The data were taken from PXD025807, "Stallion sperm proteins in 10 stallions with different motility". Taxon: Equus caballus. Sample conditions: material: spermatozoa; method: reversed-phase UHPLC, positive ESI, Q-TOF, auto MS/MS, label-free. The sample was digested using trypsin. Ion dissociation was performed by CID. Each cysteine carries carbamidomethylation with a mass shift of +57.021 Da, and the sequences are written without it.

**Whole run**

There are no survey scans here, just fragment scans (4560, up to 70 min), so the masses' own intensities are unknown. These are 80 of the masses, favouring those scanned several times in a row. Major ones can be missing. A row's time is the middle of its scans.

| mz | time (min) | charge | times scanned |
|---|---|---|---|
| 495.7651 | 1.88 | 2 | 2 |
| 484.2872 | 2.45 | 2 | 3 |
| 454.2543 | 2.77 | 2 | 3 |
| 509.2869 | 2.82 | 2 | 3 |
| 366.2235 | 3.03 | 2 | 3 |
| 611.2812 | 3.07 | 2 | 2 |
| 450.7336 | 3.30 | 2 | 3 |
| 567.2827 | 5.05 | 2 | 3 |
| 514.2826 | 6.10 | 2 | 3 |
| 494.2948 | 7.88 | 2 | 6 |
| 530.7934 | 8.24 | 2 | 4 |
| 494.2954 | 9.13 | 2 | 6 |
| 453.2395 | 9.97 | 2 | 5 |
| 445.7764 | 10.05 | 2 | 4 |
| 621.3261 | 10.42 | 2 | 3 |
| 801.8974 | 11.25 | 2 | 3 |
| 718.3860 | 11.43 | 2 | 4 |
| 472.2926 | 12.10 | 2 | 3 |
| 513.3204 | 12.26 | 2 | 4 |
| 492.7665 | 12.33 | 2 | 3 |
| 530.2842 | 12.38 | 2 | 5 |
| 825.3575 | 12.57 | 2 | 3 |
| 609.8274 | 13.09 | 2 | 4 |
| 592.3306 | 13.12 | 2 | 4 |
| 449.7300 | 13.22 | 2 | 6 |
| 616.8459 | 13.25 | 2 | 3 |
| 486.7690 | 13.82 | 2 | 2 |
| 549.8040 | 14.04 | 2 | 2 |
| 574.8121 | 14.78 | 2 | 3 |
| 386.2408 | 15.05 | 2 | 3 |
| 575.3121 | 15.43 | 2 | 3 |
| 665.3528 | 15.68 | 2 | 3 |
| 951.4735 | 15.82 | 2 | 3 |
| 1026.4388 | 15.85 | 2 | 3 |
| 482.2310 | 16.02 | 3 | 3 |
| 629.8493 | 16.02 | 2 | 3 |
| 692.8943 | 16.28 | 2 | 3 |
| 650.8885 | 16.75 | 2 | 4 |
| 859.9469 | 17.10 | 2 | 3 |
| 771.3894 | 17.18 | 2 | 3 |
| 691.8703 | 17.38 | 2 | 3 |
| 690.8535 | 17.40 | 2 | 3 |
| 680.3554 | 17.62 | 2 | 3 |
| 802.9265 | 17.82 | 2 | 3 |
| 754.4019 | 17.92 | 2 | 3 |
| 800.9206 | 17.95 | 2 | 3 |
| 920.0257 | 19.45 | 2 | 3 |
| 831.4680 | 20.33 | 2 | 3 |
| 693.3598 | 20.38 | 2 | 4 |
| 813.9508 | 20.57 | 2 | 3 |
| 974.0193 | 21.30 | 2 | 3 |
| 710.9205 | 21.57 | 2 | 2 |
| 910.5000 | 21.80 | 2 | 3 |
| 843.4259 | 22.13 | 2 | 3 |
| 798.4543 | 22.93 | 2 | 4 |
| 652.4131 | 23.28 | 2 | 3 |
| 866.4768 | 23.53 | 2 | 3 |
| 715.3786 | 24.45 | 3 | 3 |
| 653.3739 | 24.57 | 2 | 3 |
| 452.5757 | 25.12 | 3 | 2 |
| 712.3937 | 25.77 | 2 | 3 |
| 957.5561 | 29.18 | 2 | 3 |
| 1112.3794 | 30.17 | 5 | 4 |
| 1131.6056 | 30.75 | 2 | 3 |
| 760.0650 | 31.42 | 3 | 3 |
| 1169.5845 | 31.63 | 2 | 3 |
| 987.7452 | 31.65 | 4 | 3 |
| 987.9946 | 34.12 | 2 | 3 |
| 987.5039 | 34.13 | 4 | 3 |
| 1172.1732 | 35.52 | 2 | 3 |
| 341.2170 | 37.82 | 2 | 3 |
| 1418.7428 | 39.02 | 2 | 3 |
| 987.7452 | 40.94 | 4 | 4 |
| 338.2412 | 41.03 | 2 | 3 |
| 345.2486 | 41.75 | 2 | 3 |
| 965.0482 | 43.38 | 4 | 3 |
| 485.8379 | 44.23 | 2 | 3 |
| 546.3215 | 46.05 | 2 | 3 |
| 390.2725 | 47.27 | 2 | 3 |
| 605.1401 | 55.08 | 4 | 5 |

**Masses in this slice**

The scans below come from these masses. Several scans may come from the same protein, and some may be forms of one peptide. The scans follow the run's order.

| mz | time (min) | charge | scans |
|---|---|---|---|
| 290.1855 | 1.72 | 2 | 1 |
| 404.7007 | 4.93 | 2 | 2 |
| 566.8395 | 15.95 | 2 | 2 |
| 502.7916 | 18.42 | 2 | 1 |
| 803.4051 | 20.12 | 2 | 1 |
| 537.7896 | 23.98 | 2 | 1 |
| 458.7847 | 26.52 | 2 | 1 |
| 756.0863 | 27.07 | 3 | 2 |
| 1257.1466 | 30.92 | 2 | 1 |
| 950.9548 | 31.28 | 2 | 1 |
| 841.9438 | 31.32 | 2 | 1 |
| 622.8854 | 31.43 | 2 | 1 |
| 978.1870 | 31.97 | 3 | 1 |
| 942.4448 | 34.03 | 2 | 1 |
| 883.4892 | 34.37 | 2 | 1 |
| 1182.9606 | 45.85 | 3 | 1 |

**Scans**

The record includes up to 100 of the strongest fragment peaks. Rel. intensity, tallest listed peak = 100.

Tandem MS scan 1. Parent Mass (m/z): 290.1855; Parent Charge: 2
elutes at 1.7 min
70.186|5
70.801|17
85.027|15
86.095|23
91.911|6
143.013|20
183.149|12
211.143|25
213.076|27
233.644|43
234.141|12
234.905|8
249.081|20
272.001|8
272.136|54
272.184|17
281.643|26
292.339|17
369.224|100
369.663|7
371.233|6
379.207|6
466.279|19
Interpreted peaks: none
Peptide: not identified

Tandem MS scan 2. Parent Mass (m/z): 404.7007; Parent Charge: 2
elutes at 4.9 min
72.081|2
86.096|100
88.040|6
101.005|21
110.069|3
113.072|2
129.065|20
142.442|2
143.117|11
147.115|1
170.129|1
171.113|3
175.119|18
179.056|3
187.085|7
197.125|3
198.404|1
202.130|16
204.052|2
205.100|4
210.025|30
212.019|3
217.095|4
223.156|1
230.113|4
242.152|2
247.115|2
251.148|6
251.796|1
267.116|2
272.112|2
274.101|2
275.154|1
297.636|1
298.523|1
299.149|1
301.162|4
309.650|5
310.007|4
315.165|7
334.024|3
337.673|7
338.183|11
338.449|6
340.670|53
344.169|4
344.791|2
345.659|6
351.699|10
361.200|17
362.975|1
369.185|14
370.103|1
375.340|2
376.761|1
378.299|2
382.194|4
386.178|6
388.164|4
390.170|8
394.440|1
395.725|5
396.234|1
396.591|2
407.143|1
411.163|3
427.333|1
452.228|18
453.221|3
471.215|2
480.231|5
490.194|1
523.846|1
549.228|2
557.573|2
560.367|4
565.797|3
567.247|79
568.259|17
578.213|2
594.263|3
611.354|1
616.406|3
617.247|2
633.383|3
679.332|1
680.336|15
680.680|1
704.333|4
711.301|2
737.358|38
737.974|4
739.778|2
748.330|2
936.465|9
Interpreted peaks:
y1 +R: 175.119
y2 +Y: 338.183
y3 +N: 452.228
y4 +D: 567.247
y5 +L: 680.336
y5 2+: 340.670
y6 +G: 737.358
y6 2+: 369.185
b2 +AG: 129.065
b3 +L: 242.152
b5 +DN: 471.215
b6-NH3: 617.247
int. GL-CO: 143.117
int. GL: 171.113
imm L/I: 86.096
imm D: 88.040
Peptide: AGLDNYR
Probability correct: 0.98
Source protein: Lysozyme D1 (LOC100055156, F7DXW1)

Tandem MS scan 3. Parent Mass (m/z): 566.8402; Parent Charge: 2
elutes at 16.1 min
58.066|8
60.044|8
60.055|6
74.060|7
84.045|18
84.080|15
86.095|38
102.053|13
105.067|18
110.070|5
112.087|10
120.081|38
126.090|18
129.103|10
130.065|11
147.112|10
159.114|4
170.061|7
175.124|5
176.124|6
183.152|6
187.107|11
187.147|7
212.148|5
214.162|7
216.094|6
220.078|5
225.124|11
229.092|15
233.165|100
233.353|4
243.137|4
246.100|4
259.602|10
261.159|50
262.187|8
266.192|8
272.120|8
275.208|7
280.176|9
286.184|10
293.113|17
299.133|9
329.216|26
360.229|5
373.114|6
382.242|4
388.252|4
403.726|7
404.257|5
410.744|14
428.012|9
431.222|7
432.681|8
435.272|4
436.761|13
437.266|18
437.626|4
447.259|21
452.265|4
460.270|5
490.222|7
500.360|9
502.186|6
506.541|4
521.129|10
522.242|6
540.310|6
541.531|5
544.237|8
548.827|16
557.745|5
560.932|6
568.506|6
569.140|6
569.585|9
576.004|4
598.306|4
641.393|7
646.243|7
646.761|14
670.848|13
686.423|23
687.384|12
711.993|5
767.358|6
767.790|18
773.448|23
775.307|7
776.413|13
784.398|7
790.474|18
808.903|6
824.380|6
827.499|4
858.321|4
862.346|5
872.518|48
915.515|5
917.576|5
Interpreted peaks:
y1 +K: 147.112
y2 +K: 275.208
y6: 686.423
y7 +S: 773.448
y8 +V: 872.518
y8 2+: 436.761
b2 +FI: 261.159
b3 +V: 360.229
b4 +S: 447.259
y1-H2O: 129.103
y5-H2O 2+: 286.184
a2: 233.165
int. PSN: 299.133
int. PSNLK: 540.310
imm S: 60.044
imm K-NH3: 84.080
imm L/I: 86.095
imm F: 120.081
Peptide: FIVSPSNLKK
Probability correct: 0.98
Source protein: LRRC37A/B like protein 1 C-terminal domain-containing protein (LOC100063851, A0A9L0T5T2)

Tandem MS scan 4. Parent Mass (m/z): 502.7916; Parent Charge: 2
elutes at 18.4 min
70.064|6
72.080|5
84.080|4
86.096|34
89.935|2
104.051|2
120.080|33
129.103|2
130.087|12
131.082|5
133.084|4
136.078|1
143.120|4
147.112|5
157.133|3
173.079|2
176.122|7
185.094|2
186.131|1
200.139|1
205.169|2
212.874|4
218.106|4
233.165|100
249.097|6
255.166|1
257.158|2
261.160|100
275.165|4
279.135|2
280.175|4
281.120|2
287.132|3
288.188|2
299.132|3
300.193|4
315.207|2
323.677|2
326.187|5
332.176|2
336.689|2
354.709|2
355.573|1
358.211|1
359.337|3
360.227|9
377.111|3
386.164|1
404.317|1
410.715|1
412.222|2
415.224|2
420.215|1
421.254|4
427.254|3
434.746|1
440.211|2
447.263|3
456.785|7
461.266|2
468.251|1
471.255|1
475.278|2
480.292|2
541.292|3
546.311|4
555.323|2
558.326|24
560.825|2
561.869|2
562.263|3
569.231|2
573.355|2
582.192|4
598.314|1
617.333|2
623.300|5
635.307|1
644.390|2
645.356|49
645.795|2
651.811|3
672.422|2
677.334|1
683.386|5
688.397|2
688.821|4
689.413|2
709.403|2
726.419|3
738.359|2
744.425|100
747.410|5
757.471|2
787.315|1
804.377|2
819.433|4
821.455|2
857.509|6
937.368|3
Compared with scan 3, this peptide measures about 128.10 Da lighter. The peaks in common include scan 3's b2, b3, b4 and y1. Shifted by that mass: that scan's y6 to 558.326 (y5 here), y7 to 645.356 (y6 here), y8 to 744.425 (y7 here).
Interpreted peaks:
y1 +K: 147.112
y4 +SNL: 461.266
y5 +P: 558.326
y6 +S: 645.356
y7 +V: 744.425
y8 +I: 857.509
b2 +FI: 261.160
b3 +V: 360.227
b4 +S: 447.263
y1-H2O: 129.103
y1-NH3: 130.087
y5-NH3: 541.292
y7-H2O: 726.419
a2: 233.165
int. PSN: 299.132
int. IVS: 300.193
int. SPSN: 386.164
int. PSNL: 412.222
imm P: 70.064
imm V: 72.080
imm K-NH3: 84.080
imm L/I: 86.096
imm F: 120.080
Peptide: FIVSPSNLK
Probability correct: 0.99
Source protein: LRRC37A/B like protein 1 C-terminal domain-containing protein (LOC100063851, A0A9L0T5T2)

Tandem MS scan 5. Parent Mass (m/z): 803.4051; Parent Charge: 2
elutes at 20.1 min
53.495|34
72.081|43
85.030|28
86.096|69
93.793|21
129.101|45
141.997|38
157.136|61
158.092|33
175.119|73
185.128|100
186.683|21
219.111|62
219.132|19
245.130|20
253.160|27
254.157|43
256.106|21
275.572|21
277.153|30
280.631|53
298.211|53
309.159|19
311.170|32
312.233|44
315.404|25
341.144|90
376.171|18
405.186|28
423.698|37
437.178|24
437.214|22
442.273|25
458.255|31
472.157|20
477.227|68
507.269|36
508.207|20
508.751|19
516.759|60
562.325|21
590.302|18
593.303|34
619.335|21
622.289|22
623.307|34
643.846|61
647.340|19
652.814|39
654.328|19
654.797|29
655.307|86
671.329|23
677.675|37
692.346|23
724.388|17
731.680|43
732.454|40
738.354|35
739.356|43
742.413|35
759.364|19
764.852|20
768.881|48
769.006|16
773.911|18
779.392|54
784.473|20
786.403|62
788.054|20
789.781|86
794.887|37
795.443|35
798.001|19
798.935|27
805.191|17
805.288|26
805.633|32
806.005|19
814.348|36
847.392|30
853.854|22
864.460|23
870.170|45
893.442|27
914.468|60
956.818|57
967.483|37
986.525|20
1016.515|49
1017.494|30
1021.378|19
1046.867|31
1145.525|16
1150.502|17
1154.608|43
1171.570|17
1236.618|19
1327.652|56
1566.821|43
Interpreted peaks:
y1 +R: 175.119
y7: 786.403
y8 +Q: 914.468
y10 +WA: 1171.570
b2 +LA: 185.128
b6: 692.346
y1-NH3: 158.092
y9-H2O: 967.483
y13-NH3 2+: 738.354
b12-NH3: 1327.652
a2: 157.136
precursor-NH3 2+: 794.887
imm L/I: 86.096
Peptide: LASYWAQPQDALSR
Probability correct: 0.90
Source protein: Acylglycerol kinase, mitochondrial (AGK, F7DU11)

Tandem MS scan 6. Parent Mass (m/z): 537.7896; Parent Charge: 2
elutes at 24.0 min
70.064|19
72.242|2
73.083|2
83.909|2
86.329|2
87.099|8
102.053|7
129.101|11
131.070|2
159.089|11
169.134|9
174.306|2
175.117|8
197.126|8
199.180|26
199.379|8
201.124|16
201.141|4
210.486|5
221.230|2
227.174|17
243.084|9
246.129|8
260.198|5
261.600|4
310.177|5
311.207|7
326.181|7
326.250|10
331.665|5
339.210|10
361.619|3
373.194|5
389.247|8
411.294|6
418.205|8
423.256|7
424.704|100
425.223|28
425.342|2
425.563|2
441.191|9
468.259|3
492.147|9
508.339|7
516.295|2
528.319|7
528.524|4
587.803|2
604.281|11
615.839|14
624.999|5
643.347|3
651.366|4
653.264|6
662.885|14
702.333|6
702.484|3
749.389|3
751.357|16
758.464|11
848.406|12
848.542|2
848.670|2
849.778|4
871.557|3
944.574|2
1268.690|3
Interpreted peaks:
y1 +R: 175.117
y3 +NE: 418.205
y4 +W: 604.281
y5 +F: 751.357
y6 +P: 848.406
y6 2+: 424.704
b2 +LL: 227.174
a2: 199.180
imm P: 70.064
imm E: 102.053
Peptide: LLPFWNER
Probability correct: 0.99
Source protein: Phosphoglycerate mutase (BPGM, A0A3Q2H955)

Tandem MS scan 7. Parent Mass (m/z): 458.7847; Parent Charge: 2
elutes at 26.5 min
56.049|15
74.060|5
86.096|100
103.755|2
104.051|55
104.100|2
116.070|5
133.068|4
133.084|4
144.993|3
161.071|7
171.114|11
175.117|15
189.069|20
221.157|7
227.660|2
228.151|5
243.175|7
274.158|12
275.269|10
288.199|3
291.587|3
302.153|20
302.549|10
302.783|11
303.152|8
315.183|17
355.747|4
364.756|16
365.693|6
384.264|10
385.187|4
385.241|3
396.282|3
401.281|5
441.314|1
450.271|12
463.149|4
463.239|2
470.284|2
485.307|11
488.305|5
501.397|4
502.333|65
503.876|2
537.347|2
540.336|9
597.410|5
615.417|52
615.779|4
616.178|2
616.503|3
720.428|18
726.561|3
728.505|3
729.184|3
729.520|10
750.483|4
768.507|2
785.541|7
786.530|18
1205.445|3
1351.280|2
Interpreted peaks:
y1 +R: 175.117
y2 +L: 288.199
y3 +L: 401.281
y4 +T: 502.333
y5 +L: 615.417
y6 +I: 728.505
y6 2+: 364.756
b2 +MG: 189.069
b3 +I: 302.153
y3-NH3: 384.264
y4-NH3: 485.307
y5-H2O: 597.410
y6-H2O 2+: 355.747
y7-NH3: 768.507
a2: 161.071
a3: 274.158
precursor-NH3 2+: 450.271
int. GI: 171.114
int. GILT: 385.241
imm T: 74.060
imm L/I: 86.096
imm M: 104.051
Peptide: MGILTLLR
Probability correct: 0.99
Source protein: Maestro heat like repeat family member 2B (MROH2B, F7AX38)

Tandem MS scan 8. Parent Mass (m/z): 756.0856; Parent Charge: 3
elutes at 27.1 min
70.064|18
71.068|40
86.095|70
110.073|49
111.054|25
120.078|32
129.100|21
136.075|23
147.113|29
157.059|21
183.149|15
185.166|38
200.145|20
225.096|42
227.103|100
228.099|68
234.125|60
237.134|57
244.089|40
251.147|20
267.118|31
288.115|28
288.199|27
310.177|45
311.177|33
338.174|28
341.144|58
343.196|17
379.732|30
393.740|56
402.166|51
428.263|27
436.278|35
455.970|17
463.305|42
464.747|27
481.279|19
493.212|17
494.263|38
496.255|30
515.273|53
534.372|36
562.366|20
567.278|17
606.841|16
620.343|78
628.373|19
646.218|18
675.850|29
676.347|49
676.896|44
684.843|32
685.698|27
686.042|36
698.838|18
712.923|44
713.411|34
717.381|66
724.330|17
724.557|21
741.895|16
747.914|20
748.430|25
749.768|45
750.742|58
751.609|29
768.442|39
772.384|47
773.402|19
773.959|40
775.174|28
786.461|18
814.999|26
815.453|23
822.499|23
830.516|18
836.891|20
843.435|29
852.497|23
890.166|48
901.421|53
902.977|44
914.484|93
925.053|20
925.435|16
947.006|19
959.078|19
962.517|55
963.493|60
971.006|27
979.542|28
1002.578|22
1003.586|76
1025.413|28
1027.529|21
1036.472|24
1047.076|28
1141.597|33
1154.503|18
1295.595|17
Interpreted peaks: none
Peptide: no peptide assigned

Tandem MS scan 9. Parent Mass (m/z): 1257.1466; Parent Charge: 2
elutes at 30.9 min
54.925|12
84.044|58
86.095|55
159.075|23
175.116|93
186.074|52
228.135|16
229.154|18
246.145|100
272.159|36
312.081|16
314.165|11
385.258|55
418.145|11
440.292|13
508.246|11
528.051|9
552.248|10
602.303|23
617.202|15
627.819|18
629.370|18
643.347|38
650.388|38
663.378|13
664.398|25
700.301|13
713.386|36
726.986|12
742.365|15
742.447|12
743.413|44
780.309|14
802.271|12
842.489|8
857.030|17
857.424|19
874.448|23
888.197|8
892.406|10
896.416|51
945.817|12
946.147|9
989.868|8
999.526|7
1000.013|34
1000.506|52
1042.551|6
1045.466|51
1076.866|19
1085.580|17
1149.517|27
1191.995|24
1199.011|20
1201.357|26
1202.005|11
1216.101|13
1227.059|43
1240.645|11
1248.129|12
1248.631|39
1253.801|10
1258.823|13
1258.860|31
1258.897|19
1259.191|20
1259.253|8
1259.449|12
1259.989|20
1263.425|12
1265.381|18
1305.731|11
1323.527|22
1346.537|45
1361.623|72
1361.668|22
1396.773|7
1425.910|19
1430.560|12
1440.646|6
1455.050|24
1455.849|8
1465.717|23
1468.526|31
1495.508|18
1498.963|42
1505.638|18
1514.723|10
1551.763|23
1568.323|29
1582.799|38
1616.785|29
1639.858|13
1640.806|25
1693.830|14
Interpreted peaks:
y1 +R: 175.116
y5: 663.378
y9: 1085.580
y14: 1582.799
y15 +G: 1639.858
y18 2+ +LNM: 999.526
b2 +TG: 159.075
b3 +I: 272.159
b6 +LML: 629.370
b7 +N: 743.413
b8 +M: 874.448
b8-NH3: 857.424
precursor-H2O 2+: 1248.129
precursor-NH3 2+: 1248.631
imm E-H2O: 84.044
imm L/I: 86.095
Peptide: TGILMLNMGGPETLGEVHDFLLR
Probability correct: 0.90
Source protein: Ferrochelatase (FECH, A0A3Q2HXM8)

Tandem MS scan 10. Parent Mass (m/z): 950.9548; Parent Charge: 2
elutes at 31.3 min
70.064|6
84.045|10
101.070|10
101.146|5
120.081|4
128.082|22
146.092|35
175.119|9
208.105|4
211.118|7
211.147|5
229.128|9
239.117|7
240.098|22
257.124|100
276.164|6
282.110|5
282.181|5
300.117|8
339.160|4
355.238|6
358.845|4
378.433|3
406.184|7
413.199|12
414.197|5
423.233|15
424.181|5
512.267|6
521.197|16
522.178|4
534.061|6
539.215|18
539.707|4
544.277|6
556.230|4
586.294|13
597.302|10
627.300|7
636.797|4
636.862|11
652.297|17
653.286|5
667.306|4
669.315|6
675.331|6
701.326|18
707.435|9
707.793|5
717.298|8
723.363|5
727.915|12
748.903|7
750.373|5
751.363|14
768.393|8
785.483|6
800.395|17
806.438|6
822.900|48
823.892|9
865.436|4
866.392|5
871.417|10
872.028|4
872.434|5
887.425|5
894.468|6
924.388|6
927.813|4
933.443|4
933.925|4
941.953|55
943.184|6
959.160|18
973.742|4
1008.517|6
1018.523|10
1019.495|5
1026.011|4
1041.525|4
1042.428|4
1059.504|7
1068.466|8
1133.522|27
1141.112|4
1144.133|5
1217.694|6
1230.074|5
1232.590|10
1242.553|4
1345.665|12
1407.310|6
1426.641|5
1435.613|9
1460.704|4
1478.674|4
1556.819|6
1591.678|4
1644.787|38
Interpreted peaks:
y1 +R: 175.119
y2 +T: 276.164
y3 +F: 423.233
y4 +Y: 586.294
y5 +D: 701.326
y6 +V: 800.395
y7 +A: 871.417
y9 +DF: 1133.522
y10 +V: 1232.590
y11 +L: 1345.665
y12 +D: 1460.704
y14 +PS: 1644.787
y14 2+: 822.900
b2 +QQ: 257.124
b5 +PSD: 556.230
b6 +L: 669.315
b7 +V: 768.393
b13: 1478.674
b2-H2O: 239.117
b2-NH3: 240.098
b4-NH3: 424.181
b5-NH3: 539.215
b6-NH3: 652.297
b7-H2O: 750.373
b7-NH3: 751.363
b8-NH3: 866.392
a1: 101.070
a2: 229.128
precursor-H2O 2+: 941.953
int. PSD-H2O: 282.110
int. PSD: 300.117
int. PSDL: 413.199
int. PSDLV: 512.267
int. PSDLVD: 627.300
imm P: 70.064
imm Q-NH3: 84.045
imm F: 120.081
Peptide: QQPSDLVDFAVDYFTR
Probability correct: 0.99
Source protein: cAMP-dependent protein kinase type II-alpha regulatory subunit (PRKAR2A, A0A3Q2GUY5)

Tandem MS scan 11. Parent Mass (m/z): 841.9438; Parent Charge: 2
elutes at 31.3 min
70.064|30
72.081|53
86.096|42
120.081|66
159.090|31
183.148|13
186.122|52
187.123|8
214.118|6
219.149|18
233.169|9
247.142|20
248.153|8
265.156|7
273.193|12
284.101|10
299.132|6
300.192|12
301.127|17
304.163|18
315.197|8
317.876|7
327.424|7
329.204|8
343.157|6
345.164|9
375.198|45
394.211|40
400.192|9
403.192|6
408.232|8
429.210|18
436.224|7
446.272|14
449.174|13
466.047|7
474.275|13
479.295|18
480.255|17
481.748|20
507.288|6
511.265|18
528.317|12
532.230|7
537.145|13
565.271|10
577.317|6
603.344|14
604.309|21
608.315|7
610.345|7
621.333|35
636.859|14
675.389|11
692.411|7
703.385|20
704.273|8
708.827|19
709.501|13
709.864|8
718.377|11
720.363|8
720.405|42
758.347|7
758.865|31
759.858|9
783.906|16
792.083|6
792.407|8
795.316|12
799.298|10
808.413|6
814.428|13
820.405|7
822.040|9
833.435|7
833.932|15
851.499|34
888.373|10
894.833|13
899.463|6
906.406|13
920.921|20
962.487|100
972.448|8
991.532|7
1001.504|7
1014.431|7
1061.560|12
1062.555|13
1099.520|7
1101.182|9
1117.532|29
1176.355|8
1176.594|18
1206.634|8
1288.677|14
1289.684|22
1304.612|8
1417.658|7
Interpreted peaks:
y2 +ER: 304.163
y5 +SVL: 603.344
y6 +D: 718.377
y8 +PF: 962.487
y8 2+: 481.748
y9 +V: 1061.560
y10 +N[Deamidated]: 1176.594
y11 +L: 1289.684
y13 2+ +FF: 792.407
b2 +VF: 247.142
b3 +F: 394.211
b4 +L: 507.288
y12-H2O 2+: 709.864
y13-NH3 2+: 783.906
b5-H2O: 604.309
b6-H2O: 703.385
a2: 219.149
precursor-NH3 2+: 833.435
int. SVL: 300.192
imm P: 70.064
imm V: 72.081
imm L/I: 86.096
imm F: 120.081
y9 13C: 1062.555
Peptide: VFFLN[Deamidated]VPFDSVLER
Probability correct: 0.65
Other contenders: VFFLNVPFDSVLER isolated at M+1 (prob. 0.30)
A deamidated peptide is hard to tell from a heavier isotope of the unmodified one.
Source protein: Adenylate kinase 8 (AK8, A0A9L0SF14)

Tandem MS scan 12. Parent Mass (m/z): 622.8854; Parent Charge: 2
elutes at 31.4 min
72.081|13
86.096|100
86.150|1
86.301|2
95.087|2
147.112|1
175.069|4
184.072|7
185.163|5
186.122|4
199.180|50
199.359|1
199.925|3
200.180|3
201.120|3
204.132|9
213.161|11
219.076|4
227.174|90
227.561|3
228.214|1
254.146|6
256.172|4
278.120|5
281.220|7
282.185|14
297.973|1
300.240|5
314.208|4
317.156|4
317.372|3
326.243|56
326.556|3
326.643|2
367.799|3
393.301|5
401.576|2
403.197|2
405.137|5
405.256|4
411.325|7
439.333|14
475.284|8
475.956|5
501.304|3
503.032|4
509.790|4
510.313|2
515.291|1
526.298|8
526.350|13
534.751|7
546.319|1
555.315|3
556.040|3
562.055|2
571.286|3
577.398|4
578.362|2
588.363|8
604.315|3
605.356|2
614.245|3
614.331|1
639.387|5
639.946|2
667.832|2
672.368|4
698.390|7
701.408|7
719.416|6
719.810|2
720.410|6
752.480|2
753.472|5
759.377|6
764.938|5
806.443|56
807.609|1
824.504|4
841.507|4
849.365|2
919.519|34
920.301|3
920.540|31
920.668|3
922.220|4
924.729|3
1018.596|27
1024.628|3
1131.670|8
Interpreted peaks:
y1 +K: 147.112
y2 +G: 204.132
y5 +ASL: 475.284
y6 +L: 588.363
y7 +M: 719.416
y8 +S: 806.443
y9 +I: 919.519
y10 +V: 1018.596
y10 2+: 509.790
y11 +L: 1131.670
b2 +LL: 227.174
b3 +V: 326.243
b4 +I: 439.333
b5 +S: 526.350
b8 +MLA: 841.507
y2-H2O: 186.122
y7-H2O: 701.408
b6-H2O: 639.387
b7-H2O: 752.480
a2: 199.180
int. IS: 201.120
int. SMLA: 403.197
imm V: 72.081
imm L/I: 86.096
Peptide: LLVISMLASLGK
Probability correct: 0.99
Source protein: Maestro heat like repeat family member 2B (MROH2B, F7AX38)

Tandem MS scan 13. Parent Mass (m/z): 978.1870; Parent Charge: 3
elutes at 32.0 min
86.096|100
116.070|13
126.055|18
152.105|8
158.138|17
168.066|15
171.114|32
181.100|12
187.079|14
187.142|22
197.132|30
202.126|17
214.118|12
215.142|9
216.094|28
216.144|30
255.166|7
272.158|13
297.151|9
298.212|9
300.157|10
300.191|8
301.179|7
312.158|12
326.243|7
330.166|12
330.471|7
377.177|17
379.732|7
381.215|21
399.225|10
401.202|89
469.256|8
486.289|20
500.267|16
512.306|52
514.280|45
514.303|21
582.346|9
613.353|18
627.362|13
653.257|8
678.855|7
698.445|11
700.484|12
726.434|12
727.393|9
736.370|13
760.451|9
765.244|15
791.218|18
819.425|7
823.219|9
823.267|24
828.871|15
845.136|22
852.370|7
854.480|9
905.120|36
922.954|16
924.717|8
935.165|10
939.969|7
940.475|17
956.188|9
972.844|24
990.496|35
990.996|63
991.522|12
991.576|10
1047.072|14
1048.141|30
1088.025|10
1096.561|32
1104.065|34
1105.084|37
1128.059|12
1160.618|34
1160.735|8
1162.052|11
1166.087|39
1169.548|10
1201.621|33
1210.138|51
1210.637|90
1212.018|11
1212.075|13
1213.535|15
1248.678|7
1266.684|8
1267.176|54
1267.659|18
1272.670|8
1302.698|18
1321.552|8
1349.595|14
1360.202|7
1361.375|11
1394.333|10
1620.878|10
Interpreted peaks:
y15 2+: 939.969
y16 2+ +T: 990.496
y18 2+ +NL: 1104.065
y19 2+ +L: 1160.618
y20 2+ +V: 1210.138
y21 2+ +I: 1266.684
b2 +LT: 215.142
b3 +D: 330.166
b4 +A: 401.202
b5 +I: 514.280
b6 +V: 613.353
b7 +L: 726.434
y11-H2O 2+: 678.855
y20-NH3 2+: 1201.621
b2-H2O: 197.132
b3-H2O: 312.158
a2: 187.142
a5: 486.289
a7: 698.445
int. IVL: 326.243
int. DAIV: 399.225
imm L/I: 86.096
y16 2+ 13C: 990.996
y20 2+ 13C: 1210.637
Peptide: LTDAIVLNLTNQYVELLDREELTTR
Probability correct: 0.90
Source protein: Maestro heat like repeat family member 2B (MROH2B, F7AX38)

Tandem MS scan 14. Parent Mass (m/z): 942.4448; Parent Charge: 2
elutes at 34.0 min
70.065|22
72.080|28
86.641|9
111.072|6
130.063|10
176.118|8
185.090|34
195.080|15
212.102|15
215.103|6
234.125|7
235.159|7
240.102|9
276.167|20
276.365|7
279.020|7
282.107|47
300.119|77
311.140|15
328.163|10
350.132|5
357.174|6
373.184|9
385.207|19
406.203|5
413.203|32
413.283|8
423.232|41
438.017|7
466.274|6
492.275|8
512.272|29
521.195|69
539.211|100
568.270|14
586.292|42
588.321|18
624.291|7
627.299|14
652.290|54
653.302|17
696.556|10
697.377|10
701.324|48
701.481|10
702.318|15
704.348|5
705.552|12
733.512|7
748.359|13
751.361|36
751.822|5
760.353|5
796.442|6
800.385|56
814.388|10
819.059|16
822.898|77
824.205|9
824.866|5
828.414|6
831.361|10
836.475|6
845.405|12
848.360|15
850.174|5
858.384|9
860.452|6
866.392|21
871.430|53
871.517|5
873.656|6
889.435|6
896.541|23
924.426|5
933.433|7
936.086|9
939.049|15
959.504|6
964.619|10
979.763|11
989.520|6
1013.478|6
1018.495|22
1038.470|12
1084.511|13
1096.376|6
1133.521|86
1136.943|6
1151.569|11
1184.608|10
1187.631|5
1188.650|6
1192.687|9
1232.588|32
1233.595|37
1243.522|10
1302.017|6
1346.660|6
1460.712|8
Relative to scan 10, this peptide measures about 17.02 Da lighter. Shared peaks include scan 10's y4, y5, y6, y7, y9, y10, y12 and y14 2+. Moved by the same mass: that scan's b2 to 240.102, b5 to 539.211, b6 to 652.290, b7 to 751.361.
Interpreted peaks:
y2 +TR: 276.167
y3 +F: 423.232
y4 +Y: 586.292
y5 +D: 701.324
y6 +V: 800.385
y7 +A: 871.430
y8 +F: 1018.495
y9 +D: 1133.521
y10 +V: 1232.588
y12 +DL: 1460.712
y14 2+ +PS: 822.898
b2 +[Gln->pyro-Glu]-QQ: 240.102
b5 +PSD: 539.211
b6 +L: 652.290
b7 +V: 751.361
b8 +D: 866.392
b10 +FA: 1084.511
y3-NH3: 406.203
y14-NH3 2+: 814.388
b5-H2O: 521.195
a2: 212.102
precursor-H2O 2+: 933.433
int. PS: 185.090
int. VD: 215.103
int. PSD-H2O: 282.107
int. PSD: 300.119
int. YF: 311.140
int. PSDL: 413.203
int. PSDLV: 512.272
int. PSDLVD: 627.299
imm P: 70.065
imm V: 72.080
y10 13C: 1233.595
Peptide: [Gln->pyro-Glu]-QQPSDLVDFAVDYFTR
Probability correct: 0.99
Source protein: cAMP-dependent protein kinase type II-alpha regulatory subunit (PRKAR2A, A0A3Q2GUY5)

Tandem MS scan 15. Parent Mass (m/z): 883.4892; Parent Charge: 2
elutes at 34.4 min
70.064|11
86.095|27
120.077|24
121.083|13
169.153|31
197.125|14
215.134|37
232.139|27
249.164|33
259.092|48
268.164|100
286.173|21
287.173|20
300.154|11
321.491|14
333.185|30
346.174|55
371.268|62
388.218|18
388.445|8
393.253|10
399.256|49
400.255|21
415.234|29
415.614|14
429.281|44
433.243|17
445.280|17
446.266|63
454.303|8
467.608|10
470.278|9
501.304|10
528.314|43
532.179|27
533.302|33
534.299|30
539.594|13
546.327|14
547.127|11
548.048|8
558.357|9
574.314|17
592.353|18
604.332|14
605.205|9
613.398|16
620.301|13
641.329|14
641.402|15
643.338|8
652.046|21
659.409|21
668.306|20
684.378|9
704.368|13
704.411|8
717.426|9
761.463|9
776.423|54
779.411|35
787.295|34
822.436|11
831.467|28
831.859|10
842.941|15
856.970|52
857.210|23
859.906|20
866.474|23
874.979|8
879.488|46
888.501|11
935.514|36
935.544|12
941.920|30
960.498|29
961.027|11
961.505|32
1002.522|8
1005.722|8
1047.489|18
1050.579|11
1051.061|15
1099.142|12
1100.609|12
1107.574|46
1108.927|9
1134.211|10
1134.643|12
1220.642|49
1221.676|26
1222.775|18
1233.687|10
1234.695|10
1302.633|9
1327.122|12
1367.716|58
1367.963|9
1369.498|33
Interpreted peaks:
y2 +GR: 232.139
y3 +T: 333.185
y4 +L: 446.266
y5 +S: 533.302
y6 +A: 604.332
y7 +L: 717.426
y8 +N: 831.467
y9 +E: 960.498
y10 +F: 1107.574
y11 +L: 1220.642
y12 +F: 1367.716
y12 2+: 684.378
y14 2+ +AI: 776.423
b2 +LT: 215.134
b3 +A: 286.173
b4 +I: 399.256
b5 +F: 546.327
b6 +L: 659.409
b8 +FE: 935.514
b11 +NLA: 1233.687
b2-H2O: 197.125
b3-H2O: 268.164
b5-H2O: 528.314
b6-H2O: 641.402
precursor-NH3 2+: 874.979
int. TAIF: 433.243
int. AIFL: 445.280
imm L/I: 86.095
imm F: 120.077
y9 13C: 961.505
b11 13C: 1234.695
Peptide: LTAIFLFENLASLTGR
Probability correct: 0.90
Source protein: Maestro heat like repeat family member 2B (MROH2B, F7AX38)

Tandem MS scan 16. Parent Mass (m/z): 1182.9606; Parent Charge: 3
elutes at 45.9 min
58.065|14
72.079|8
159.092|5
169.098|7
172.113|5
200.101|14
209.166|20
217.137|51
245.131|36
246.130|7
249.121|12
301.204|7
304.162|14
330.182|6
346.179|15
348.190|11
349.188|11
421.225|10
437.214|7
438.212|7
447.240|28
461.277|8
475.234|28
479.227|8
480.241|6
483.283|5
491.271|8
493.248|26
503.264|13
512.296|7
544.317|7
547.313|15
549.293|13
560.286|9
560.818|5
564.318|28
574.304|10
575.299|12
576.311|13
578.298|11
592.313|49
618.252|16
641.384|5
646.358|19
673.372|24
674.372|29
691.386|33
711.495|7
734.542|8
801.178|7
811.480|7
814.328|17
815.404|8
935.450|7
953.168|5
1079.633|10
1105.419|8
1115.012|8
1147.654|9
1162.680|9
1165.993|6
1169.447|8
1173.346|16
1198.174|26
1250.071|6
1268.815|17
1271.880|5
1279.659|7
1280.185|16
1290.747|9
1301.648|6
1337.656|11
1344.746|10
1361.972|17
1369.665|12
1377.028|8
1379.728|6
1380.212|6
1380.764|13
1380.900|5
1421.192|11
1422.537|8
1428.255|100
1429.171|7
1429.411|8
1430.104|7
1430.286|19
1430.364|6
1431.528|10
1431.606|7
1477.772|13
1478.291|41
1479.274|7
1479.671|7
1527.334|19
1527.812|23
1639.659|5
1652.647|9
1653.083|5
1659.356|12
Interpreted peaks:
y2 +ER: 304.162
y19 2+: 1147.654
y20 2+ +T: 1198.174
y23 2+ +AEY: 1379.728
y24 2+ +P: 1428.255
y25 2+ +V: 1477.772
y26 2+ +V: 1527.334
b2 +ML: 245.131
b3 +T: 346.179
b4 +F: 493.248
b5 +V: 592.313
b6 +V: 691.386
y5-NH3: 618.252
b4-H2O: 475.234
b5-H2O: 574.304
b6-H2O: 673.372
a2: 217.137
a5: 564.318
int. TFV-H2O: 330.182
int. TFV: 348.190
int. LTFV: 461.277
imm V: 72.079
b6-H2O 13C: 674.372
Peptide: MLTFVVPAEYTGTLEYLFNIIRILIMAEER isolated at M+1
Probability correct: 0.85
Source protein: Maestro heat like repeat family member 2B (MROH2B, F7AX38)

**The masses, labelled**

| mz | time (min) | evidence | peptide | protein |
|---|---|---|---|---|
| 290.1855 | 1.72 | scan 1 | unknown | - |
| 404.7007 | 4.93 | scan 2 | AGLDNYR | Lysozyme D1 (F7DXW1) |
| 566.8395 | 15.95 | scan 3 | FIVSPSNLKK | LRRC37A/B like protein 1 C-terminal domain-containing protein (A0A9L0T5T2) |
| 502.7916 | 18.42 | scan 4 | FIVSPSNLK | LRRC37A/B like protein 1 C-terminal domain-containing protein (A0A9L0T5T2) |
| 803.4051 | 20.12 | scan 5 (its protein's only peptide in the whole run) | LASYWAQPQDALSR | AGK (rests on one peptide) |
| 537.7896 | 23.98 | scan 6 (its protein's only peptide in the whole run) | LLPFWNER | BPGM (rests on one peptide) |
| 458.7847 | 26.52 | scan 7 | MGILTLLR | MROH2B |
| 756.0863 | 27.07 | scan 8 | unknown | - |
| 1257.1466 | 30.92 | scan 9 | TGILMLNMGGPETLGEVHDFLLR | FECH |
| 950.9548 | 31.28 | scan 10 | QQPSDLVDFAVDYFTR | PRKAR2A |
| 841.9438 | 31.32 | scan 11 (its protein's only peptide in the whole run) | VFFLN[Deamidated]VPFDSVLER (uncertain) | AK8 (rests on one peptide) |
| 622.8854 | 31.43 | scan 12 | LLVISMLASLGK | MROH2B |
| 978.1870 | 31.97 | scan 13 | LTDAIVLNLTNQYVELLDREELTTR | MROH2B |
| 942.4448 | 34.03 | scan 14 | [Gln->pyro-Glu]-QQPSDLVDFAVDYFTR | PRKAR2A |
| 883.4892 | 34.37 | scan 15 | LTAIFLFENLASLTGR | MROH2B |
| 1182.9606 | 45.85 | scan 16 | MLTFVVPAEYTGTLEYLFNIIRILIMAEER isolated at M+1 | MROH2B |

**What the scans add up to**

- Scans 3 and 4: 2 peptides of LRRC37A/B like protein 1 C-terminal domain-containing protein (LOC100063851, A0A9L0T5T2). These scans cover residues 222-231 of its 2060 residues.
- Scans 7, 12, 13, 15 and 16: 5 peptides of Maestro heat like repeat family member 2B (MROH2B, F7AX38). These scans cover residues 327-334, 450-479, 509-520, 1401-1416 and 1524-1548 of its 1582 residues.